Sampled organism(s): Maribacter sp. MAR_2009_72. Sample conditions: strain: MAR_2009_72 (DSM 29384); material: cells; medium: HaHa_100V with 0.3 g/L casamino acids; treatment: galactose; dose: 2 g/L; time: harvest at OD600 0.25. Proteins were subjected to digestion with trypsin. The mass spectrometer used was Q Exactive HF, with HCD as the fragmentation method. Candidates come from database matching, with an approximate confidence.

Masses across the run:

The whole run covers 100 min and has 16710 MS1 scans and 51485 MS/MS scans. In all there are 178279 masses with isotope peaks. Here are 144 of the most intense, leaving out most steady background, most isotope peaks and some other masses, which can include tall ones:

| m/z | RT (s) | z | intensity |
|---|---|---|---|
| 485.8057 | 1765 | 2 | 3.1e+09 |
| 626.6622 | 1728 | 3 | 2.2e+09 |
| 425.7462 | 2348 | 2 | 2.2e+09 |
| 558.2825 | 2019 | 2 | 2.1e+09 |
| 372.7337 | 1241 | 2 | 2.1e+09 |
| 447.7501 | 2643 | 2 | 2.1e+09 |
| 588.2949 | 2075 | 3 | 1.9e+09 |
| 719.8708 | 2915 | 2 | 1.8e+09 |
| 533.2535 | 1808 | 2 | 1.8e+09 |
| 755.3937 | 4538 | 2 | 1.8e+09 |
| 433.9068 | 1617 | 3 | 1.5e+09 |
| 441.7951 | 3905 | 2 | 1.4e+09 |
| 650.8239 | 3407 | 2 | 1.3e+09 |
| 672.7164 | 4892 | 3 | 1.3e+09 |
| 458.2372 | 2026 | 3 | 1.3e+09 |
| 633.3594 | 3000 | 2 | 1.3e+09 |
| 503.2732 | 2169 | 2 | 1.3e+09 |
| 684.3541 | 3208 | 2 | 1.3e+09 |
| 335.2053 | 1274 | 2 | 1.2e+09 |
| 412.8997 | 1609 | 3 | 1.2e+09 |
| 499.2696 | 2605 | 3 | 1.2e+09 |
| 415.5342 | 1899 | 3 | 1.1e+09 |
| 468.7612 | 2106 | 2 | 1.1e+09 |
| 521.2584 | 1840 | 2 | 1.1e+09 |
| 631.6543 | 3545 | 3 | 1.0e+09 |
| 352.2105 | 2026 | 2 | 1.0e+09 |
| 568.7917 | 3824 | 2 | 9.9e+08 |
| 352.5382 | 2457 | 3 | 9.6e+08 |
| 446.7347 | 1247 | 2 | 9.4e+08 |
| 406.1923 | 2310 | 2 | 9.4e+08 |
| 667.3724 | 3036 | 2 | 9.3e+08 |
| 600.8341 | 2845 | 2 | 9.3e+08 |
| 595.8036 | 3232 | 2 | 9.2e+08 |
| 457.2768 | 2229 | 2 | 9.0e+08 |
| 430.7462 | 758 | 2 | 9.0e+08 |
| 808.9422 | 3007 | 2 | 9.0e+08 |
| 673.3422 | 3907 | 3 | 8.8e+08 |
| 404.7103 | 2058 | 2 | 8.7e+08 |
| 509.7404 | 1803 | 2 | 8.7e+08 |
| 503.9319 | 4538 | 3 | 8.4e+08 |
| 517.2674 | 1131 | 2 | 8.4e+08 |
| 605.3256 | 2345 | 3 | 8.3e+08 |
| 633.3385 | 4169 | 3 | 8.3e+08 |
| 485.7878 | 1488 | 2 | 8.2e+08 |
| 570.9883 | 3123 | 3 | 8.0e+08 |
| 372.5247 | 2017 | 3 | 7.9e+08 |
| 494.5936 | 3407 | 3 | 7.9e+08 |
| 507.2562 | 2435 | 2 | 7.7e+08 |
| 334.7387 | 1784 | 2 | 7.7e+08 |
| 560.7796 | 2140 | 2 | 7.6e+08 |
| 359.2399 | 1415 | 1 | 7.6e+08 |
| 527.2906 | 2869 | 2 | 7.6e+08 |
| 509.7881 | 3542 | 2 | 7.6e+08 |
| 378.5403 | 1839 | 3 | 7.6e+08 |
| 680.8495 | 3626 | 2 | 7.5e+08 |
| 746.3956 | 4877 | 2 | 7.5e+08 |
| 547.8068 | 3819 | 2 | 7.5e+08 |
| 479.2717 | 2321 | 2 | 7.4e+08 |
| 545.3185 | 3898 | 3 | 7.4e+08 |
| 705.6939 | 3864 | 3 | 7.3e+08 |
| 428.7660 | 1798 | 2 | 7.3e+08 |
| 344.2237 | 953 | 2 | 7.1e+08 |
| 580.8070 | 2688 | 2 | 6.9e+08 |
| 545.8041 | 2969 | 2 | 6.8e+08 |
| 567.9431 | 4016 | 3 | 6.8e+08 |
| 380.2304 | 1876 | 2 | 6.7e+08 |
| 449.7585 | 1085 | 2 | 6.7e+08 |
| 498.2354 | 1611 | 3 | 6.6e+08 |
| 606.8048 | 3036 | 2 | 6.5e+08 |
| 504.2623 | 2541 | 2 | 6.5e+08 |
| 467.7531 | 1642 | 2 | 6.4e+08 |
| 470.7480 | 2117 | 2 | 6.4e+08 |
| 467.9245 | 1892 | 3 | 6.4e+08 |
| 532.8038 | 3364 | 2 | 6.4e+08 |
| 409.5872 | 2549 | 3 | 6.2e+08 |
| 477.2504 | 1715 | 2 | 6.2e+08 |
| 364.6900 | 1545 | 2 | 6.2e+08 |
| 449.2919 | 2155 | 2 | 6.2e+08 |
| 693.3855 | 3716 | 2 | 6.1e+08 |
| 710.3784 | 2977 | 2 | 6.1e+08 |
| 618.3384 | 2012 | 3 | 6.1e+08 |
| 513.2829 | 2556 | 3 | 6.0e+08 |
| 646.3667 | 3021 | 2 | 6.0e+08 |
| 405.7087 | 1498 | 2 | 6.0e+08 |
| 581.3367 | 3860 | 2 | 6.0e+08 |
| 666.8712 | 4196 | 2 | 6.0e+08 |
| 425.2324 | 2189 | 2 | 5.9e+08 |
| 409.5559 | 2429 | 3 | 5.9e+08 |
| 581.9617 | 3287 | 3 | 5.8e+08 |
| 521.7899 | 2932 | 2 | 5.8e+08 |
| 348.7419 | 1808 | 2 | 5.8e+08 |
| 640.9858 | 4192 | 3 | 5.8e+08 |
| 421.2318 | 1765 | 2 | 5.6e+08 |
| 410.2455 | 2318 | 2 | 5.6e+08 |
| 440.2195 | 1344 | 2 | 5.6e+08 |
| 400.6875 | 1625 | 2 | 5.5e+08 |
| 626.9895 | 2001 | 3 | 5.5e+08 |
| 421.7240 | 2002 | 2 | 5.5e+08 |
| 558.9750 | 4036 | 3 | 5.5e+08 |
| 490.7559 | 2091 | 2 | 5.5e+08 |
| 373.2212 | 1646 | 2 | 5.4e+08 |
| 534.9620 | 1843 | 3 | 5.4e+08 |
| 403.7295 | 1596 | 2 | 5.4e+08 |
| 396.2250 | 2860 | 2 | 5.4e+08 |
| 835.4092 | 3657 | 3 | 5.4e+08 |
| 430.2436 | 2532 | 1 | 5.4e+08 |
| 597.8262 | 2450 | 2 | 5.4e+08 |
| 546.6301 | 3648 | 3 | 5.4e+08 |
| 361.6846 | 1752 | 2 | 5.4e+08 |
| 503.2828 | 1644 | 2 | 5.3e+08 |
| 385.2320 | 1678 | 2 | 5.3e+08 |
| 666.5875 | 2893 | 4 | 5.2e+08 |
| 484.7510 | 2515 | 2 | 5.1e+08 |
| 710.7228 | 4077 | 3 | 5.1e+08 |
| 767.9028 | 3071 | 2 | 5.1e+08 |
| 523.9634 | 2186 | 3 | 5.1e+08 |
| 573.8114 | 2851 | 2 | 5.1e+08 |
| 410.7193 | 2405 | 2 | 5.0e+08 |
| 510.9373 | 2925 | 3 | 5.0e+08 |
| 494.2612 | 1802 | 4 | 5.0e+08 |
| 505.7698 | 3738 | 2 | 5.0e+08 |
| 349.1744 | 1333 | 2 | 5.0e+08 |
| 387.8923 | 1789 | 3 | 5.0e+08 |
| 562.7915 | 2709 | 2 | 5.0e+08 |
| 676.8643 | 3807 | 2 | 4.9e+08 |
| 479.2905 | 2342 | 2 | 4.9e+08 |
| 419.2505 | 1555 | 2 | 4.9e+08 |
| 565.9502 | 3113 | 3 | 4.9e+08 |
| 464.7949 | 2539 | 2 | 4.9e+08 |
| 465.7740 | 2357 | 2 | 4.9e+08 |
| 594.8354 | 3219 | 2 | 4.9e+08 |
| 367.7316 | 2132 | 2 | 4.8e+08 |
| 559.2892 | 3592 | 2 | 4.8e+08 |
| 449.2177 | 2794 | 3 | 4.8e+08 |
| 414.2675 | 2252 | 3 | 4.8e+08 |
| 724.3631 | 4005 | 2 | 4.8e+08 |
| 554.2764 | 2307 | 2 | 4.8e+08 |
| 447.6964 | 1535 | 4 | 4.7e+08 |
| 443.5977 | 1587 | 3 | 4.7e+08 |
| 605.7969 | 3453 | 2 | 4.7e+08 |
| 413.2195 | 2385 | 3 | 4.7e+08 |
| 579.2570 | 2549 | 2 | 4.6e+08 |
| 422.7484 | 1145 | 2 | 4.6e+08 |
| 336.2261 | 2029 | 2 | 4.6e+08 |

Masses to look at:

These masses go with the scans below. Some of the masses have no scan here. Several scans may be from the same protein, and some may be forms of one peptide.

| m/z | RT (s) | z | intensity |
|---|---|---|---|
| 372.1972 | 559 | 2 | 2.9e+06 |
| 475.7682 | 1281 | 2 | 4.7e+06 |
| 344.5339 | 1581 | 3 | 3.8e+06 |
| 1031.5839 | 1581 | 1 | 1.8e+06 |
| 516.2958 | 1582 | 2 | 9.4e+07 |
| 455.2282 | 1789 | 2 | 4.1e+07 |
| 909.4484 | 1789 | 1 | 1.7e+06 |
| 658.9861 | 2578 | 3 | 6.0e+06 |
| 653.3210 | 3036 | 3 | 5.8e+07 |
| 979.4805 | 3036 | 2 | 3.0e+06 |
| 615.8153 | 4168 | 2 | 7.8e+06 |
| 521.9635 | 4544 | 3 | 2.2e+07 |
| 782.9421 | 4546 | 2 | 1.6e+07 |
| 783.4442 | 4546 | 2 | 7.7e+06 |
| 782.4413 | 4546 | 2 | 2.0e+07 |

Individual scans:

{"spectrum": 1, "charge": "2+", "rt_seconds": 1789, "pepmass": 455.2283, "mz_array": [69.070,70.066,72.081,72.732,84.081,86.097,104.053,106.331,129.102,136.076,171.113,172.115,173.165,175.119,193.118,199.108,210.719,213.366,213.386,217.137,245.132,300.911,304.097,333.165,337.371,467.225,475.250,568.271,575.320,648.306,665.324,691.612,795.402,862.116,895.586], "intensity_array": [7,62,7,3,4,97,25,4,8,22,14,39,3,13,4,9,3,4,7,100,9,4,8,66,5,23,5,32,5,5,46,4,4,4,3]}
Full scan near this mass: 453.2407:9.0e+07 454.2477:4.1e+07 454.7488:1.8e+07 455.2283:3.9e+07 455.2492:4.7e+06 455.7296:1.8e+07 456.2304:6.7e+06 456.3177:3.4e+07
Fragment ions: {"175.119": "y1+ +R", "467.225": "y3+ +YE", "568.271": "y4+ +T", "665.324": "y5+ +P", "333.165": "y5++", "245.132": "b2+ +ML", "217.137": "a2+", "171.113": "internal PT-CO", "199.108": "internal PT", "475.250": "internal LPTY", "70.066": "Imm-P", "86.097": "Imm-L/I", "104.053": "Imm-M", "136.076": "Imm-Y"}
Leading candidate: MLPTYER
Estimated confidence: good, 95%
Protein: Aminobenzoyl-glutamate utilization protein B (SAMN05192540_2883, A0A1H4RJ90, Maribacter dokdonensis)

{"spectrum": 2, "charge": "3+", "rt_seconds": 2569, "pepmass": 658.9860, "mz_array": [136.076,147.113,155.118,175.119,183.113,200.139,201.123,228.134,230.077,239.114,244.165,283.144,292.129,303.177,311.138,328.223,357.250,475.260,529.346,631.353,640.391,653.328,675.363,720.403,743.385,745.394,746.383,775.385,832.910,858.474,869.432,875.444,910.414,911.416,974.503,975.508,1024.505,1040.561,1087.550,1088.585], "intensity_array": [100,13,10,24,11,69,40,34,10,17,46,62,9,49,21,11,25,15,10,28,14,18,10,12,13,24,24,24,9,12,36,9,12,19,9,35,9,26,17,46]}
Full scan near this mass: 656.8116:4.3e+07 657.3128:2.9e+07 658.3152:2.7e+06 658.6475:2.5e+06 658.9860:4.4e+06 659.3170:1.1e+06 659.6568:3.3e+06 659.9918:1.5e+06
Fragment ions: {"147.113": "y1+ +K", "244.165": "y2+ +P", "357.250": "y3+ +L", "1040.561": "y10+", "775.385": "y15++", "311.138": "b2+ +YF", "743.385": "y15-CH4SO++", "283.144": "a2+", "136.076": "Imm-Y"}
Leading candidate: YFNPM[+15.9949]GAHPSAEIGELPK picked at isotope +1
Estimated confidence: good, 85%
Next best: YFN[+0.9840]PM[+15.9949]GAHPSAEIGELPK (speculative, 5%)

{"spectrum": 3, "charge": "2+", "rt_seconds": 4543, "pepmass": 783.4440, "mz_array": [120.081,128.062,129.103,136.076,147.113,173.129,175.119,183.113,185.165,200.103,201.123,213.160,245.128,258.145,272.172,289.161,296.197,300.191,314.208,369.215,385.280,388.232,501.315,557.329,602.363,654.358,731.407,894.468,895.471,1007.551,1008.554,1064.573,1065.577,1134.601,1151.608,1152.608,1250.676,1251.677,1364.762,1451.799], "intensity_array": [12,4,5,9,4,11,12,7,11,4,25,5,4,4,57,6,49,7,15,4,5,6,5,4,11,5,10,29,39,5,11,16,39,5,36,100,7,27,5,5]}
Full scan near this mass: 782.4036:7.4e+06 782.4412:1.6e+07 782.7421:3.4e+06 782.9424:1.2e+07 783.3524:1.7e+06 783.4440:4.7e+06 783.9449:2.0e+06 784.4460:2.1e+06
Fragment ions: {"175.119": "y1+ +R", "289.161": "y2+ +N", "388.232": "y3+ +V", "501.315": "y4+ +L", "602.363": "y5+ +T", "731.407": "y6+ +E", "894.468": "y7+ +Y", "1007.551": "y8+ +I", "1064.573": "y9+ +G", "1151.608": "y10+ +S", "1250.676": "y11+ +V", "201.123": "b2+ +IS", "314.208": "b3+ +L", "557.329": "b6+ +VSG", "183.113": "b2-H2O+", "296.197": "b3-H2O+", "173.129": "a2+", "185.165": "internal LV-CO", "213.160": "internal LV", "258.145": "internal SGI", "300.191": "internal SLV", "136.076": "Imm-Y", "895.471": "y7+ M+1", "1008.554": "y8+ M+1", "1065.577": "y9+ M+1", "1152.608": "y10+ M+1", "1251.677": "y11+ M+1"}
Leading candidate: ISLVSGIYETLVNR picked at isotope +2
Estimated confidence: firm, 99%
Protein: Aminobenzoyl-glutamate utilization protein B (SAMN05192540_2883, A0A1H4RJ90, Maribacter dokdonensis)

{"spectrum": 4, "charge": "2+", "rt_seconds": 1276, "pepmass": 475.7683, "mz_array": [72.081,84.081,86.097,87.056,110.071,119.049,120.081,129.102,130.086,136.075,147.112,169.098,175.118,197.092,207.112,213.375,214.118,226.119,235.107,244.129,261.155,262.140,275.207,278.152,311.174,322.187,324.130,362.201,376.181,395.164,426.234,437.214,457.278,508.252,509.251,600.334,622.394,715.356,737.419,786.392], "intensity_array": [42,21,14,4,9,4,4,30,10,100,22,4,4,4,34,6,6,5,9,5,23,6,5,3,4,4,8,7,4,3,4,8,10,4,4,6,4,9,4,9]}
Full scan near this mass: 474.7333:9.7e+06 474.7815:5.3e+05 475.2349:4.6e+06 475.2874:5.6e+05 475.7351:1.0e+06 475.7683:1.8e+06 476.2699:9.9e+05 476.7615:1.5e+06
Fragment ions: {"147.112": "y1+ +K", "275.207": "y2+ +K", "622.394": "y5+ +FSI", "737.419": "y6+ +D", "426.234": "y7++ +N", "214.118": "b2+ +VN", "129.102": "y1-H2O+", "130.086": "y1-NH3+", "197.092": "b2-NH3+", "72.081": "Imm-V", "84.081": "Imm-K-NH3", "86.097": "Imm-L/I", "87.056": "Imm-N", "120.081": "Imm-F"}
Leading candidate: VNDFSIKK
Estimated confidence: firm, 99%

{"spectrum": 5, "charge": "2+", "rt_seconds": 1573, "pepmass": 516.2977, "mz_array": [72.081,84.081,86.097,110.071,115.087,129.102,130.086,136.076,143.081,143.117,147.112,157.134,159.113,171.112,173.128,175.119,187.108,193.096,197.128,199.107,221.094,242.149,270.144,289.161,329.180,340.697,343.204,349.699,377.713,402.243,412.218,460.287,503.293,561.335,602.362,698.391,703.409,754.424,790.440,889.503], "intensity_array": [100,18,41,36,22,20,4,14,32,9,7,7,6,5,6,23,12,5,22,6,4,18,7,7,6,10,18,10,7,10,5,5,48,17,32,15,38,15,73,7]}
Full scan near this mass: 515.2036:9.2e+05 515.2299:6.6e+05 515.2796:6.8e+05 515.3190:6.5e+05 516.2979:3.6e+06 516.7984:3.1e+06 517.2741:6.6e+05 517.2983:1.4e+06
Fragment ions: {"175.119": "y1+ +R", "289.161": "y2+ +N", "402.243": "y3+ +I", "503.293": "y4+ +T", "602.362": "y5+ +V", "703.409": "y6+ +T", "790.440": "y7+ +S", "889.503": "y8+ +V", "143.081": "b2+ +AA", "242.149": "b3+ +V", "329.180": "b4+ +S", "343.204": "y6-H2O++", "412.218": "b5-H2O+", "115.087": "a2+", "143.117": "internal AV-CO", "159.113": "internal VS-CO", "171.112": "internal AV", "187.108": "internal VS", "72.081": "Imm-V", "86.097": "Imm-L/I"}
Leading candidate: AAVSTVTINR
Estimated confidence: firm, 99%

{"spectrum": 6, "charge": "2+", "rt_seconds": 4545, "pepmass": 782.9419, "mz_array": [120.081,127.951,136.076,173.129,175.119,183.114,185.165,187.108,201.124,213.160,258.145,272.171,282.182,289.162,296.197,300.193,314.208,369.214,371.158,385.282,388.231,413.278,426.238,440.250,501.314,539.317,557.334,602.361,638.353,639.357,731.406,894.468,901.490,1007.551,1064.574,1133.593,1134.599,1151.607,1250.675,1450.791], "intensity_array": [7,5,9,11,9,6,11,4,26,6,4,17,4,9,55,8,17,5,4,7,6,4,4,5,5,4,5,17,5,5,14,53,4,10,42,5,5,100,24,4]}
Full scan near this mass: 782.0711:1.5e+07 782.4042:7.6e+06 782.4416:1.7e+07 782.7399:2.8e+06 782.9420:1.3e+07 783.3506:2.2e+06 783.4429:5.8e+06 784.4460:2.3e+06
Fragment ions: {"175.119": "y1+ +R", "289.162": "y2+ +N", "388.231": "y3+ +V", "501.314": "y4+ +L", "602.361": "y5+ +T", "731.406": "y6+ +E", "894.468": "y7+ +Y", "1007.551": "y8+ +I", "1064.574": "y9+ +G", "1151.607": "y10+ +S", "1250.675": "y11+ +V", "1450.791": "y13+ +SL", "201.124": "b2+ +IS", "314.208": "b3+ +L", "413.278": "b4+ +V", "557.334": "b6+ +SG", "1133.593": "y10-H2O+", "183.114": "b2-H2O+", "296.197": "b3-H2O+", "539.317": "b6-H2O+", "173.129": "a2+", "385.282": "a4+", "185.165": "internal LV-CO", "187.108": "internal VS", "213.160": "internal LV", "258.145": "internal SGI", "282.182": "internal SLV-H2O", "300.193": "internal SLV", "136.076": "Imm-Y", "1134.599": "y10-H2O+ M+1"}
Leading candidate: ISLVSGIYETLVNR picked at isotope +1
Estimated confidence: firm, 99%
Protein: Aminobenzoyl-glutamate utilization protein B (SAMN05192540_2883, A0A1H4RJ90, Maribacter dokdonensis)

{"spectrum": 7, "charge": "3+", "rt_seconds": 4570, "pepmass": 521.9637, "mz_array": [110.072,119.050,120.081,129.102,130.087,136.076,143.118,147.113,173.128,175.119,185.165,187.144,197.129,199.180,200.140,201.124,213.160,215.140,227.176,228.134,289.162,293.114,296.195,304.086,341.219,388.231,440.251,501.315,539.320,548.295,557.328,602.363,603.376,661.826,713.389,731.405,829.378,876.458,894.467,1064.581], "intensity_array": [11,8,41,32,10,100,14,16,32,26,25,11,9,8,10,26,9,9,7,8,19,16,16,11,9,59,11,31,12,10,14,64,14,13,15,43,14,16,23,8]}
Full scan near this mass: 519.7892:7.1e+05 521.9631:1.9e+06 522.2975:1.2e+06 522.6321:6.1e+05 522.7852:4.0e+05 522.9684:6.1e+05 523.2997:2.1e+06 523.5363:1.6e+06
Fragment ions: {"175.119": "y1+ +R", "289.162": "y2+ +N", "388.231": "y3+ +V", "501.315": "y4+ +L", "602.363": "y5+ +T", "731.405": "y6+ +E", "894.467": "y7+ +Y", "1064.581": "y9+ +GI", "201.124": "b2+ +IS", "557.328": "b6+", "713.389": "y6-H2O+", "876.458": "y7-H2O+", "296.195": "b3-H2O+", "539.320": "b6-H2O+", "173.128": "a2+", "185.165": "internal LV-CO", "187.144": "internal TL-CO", "197.129": "internal TL-H2O", "213.160": "internal LV", "215.140": "internal TL", "293.114": "internal YE", "136.076": "Imm-Y"}
Leading candidate: ISLVSGIYETLVNR
Estimated confidence: firm, 99%
Protein: Aminobenzoyl-glutamate utilization protein B (SAMN05192540_2883, A0A1H4RJ90, Maribacter dokdonensis)

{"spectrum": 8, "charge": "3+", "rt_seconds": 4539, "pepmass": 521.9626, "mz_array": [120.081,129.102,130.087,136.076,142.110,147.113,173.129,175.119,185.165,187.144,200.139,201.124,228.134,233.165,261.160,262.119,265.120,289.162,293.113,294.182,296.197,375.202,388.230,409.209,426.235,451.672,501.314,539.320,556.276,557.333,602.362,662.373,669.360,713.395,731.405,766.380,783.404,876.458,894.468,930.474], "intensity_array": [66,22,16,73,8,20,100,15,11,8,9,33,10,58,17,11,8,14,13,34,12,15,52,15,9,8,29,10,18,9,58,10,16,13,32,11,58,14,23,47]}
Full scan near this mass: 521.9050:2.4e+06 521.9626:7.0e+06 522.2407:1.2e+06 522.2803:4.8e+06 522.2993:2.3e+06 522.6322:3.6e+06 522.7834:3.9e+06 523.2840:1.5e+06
Same precursor as scan 7. The peaks in common include scan 7's b6+, y1+, y2+, y3+, y4+, y5+, y6+ and y7+.
Fragment ions: {"175.119": "y1+ +R", "289.162": "y2+ +N", "388.230": "y3+ +V", "501.314": "y4+ +L", "602.362": "y5+ +T", "731.405": "y6+ +E", "894.468": "y7+ +Y", "201.124": "b2+ +IS", "557.333": "b6+", "713.395": "y6-H2O+", "876.458": "y7-H2O+", "296.197": "b3-H2O+", "539.320": "b6-H2O+", "173.129": "a2+", "265.120": "internal YE-CO", "293.113": "internal YE", "136.076": "Imm-Y"}
Leading candidate: ISLVSGIYETLVNR
Estimated confidence: firm, 99%
Protein: Aminobenzoyl-glutamate utilization protein B (SAMN05192540_2883, A0A1H4RJ90, Maribacter dokdonensis)

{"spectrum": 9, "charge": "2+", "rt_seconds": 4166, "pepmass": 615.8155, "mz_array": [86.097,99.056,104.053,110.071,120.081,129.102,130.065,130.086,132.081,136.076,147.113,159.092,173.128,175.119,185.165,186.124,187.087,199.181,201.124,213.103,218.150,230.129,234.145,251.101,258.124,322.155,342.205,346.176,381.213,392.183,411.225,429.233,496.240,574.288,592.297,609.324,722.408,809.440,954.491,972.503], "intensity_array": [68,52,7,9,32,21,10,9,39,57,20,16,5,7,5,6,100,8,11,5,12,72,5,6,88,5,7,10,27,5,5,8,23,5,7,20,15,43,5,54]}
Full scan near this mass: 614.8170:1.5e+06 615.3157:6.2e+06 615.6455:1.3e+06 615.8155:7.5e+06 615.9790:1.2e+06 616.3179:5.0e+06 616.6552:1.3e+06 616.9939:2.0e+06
Fragment ions: {"147.113": "y1+ +K", "218.150": "y2+ +A", "381.213": "y3+ +Y", "496.240": "y4+ +D", "609.324": "y5+ +L", "722.408": "y6+ +L", "809.440": "y7+ +S", "972.503": "y8+ +Y", "258.124": "b2+ +AW", "129.102": "y1-H2O+", "130.086": "y1-NH3+", "201.124": "y2-NH3+", "592.297": "y5-NH3+", "954.491": "y8-H2O+", "230.129": "a2+", "251.101": "internal YS", "342.205": "internal LLD", "392.183": "internal LDY", "429.233": "internal SLLD", "86.097": "Imm-L/I", "136.076": "Imm-Y", "159.092": "Imm-W"}
Leading candidate: AWYSLLDYAK picked at isotope +1
Estimated confidence: firm, 99%

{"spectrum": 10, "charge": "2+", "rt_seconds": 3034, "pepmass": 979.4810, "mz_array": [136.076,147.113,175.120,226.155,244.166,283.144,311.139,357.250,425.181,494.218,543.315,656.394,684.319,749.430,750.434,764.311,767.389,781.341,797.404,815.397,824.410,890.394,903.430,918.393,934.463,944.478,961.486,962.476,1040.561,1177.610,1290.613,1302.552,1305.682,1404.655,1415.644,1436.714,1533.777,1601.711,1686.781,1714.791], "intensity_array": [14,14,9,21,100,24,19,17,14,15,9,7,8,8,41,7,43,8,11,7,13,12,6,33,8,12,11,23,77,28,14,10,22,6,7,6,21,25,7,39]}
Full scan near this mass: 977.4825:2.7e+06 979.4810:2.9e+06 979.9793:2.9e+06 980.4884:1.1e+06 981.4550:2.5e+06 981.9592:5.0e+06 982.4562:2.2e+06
Fragment ions: {"147.113": "y1+ +K", "244.166": "y2+ +P", "357.250": "y3+ +L", "543.315": "y5+ +GE", "656.394": "y6+ +I", "1040.561": "y10+", "1177.610": "y11+ +H", "1305.682": "y13+ +GA", "1436.714": "y14+ +M", "1533.777": "y15+ +P", "767.389": "y15++", "824.410": "y16++ +N", "311.139": "b2+ +YF", "425.181": "b3+ +N", "781.341": "b7+", "918.393": "b8+ +H", "1302.552": "b12+", "1415.644": "b13+ +I", "1601.711": "b15+ +GE", "1714.791": "b16+ +L", "226.155": "y2-H2O+", "815.397": "y16-H2O++", "764.311": "b7-NH3+", "283.144": "a2+", "890.394": "a8+", "494.218": "internal PMGAH", "136.076": "Imm-Y"}
Leading candidate: YFNPMGAHPSAEIGELPK
Estimated confidence: firm, 99%

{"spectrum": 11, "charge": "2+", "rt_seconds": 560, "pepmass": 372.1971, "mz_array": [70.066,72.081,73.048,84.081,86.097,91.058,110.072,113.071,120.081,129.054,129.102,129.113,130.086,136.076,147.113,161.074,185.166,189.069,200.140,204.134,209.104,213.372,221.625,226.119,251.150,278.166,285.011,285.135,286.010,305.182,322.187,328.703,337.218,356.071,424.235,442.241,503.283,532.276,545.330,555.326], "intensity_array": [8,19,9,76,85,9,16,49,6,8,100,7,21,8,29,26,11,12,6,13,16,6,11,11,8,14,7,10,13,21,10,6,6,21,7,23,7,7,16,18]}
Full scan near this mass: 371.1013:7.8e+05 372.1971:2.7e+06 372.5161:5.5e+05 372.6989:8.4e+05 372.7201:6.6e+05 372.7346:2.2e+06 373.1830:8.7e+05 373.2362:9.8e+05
Fragment ions: {"147.113": "y1+ +K", "305.182": "y3+ +AS", "442.241": "y4+ +H", "221.625": "y4++", "555.326": "y5+ +I", "278.166": "y5++", "189.069": "b2+ +GM", "129.102": "y1-H2O+", "130.086": "y1-NH3+", "424.235": "y4-H2O+", "161.074": "a2+", "322.187": "internal IHA", "84.081": "Imm-K-NH3", "86.097": "Imm-L/I", "110.072": "Imm-H"}
Leading candidate: GMIHASK
Estimated confidence: firm, 98%
Protein: Aminobenzoyl-glutamate utilization protein B (SAMN05192540_2883, A0A1H4RJ90, Maribacter dokdonensis)

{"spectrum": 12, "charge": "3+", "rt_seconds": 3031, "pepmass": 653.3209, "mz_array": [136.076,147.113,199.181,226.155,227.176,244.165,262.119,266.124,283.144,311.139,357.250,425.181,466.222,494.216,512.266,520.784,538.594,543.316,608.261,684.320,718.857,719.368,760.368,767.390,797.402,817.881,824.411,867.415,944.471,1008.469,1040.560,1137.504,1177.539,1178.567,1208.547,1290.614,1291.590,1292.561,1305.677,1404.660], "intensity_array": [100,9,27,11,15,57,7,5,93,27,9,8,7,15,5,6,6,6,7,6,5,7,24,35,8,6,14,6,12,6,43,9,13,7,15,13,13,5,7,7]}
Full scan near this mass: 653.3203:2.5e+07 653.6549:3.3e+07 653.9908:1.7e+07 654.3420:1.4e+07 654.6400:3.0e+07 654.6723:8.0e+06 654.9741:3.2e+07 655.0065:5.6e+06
Same neutral mass as scan 10, at another charge and at about the same time. The peaks in common include scan 10's y1+, y2+, y3+, y5+, y10+, y13+, y15++ and y16++.
Fragment ions: {"147.113": "y1+ +K", "244.165": "y2+ +P", "357.250": "y3+ +L", "543.316": "y5+ +GE", "1040.560": "y10+", "520.784": "y10++", "1305.677": "y13+ +GAH", "718.857": "y14++ +M", "767.390": "y15++ +P", "824.411": "y16++ +N", "311.139": "b2+ +YF", "425.181": "b3+ +N", "226.155": "y2-H2O+", "512.266": "y10-NH3++", "283.144": "a2+", "262.119": "internal FN", "266.124": "internal GAH", "494.216": "internal PMGAH", "136.076": "Imm-Y"}
Leading candidate: YFNPMGAHPSAEIGELPK
Estimated confidence: firm, 99%

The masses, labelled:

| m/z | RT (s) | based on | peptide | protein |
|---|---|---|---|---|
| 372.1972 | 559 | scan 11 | GMIHASK | Aminobenzoyl-glutamate utilization protein B (A0A1H4RJ90) |
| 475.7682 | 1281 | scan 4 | VNDFSIKK | - |
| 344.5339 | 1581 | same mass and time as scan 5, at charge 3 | AAVSTVTINR | - |
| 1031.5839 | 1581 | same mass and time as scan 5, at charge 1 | AAVSTVTINR | - |
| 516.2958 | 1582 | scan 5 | AAVSTVTINR | - |
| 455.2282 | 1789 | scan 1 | MLPTYER | Aminobenzoyl-glutamate utilization protein B (A0A1H4RJ90) |
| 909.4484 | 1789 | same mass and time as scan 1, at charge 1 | MLPTYER | Aminobenzoyl-glutamate utilization protein B (A0A1H4RJ90) |
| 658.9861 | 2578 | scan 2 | YFNPM[+15.9949]GAHPSAEIGELPK picked at isotope +1 | - |
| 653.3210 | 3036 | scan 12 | YFNPMGAHPSAEIGELPK | - |
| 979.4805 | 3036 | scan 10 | YFNPMGAHPSAEIGELPK | - |
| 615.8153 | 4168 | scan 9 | AWYSLLDYAK picked at isotope +1 | - |
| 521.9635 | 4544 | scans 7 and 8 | ISLVSGIYETLVNR | Aminobenzoyl-glutamate utilization protein B (A0A1H4RJ90) |
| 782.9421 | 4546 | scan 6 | ISLVSGIYETLVNR picked at isotope +1 | Aminobenzoyl-glutamate utilization protein B (A0A1H4RJ90) |
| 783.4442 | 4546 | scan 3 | ISLVSGIYETLVNR picked at isotope +2 | Aminobenzoyl-glutamate utilization protein B (A0A1H4RJ90) |
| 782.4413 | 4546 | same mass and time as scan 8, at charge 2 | ISLVSGIYETLVNR | Aminobenzoyl-glutamate utilization protein B (A0A1H4RJ90) |

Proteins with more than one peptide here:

- Scans 1, 3, 6, 7, 8 and 11: 3 peptides of Aminobenzoyl-glutamate utilization protein B (SAMN05192540_2883, A0A1H4RJ90, Maribacter dokdonensis). These scans cover residues 280-286, 304-317 and 418-424 of its 469 residues.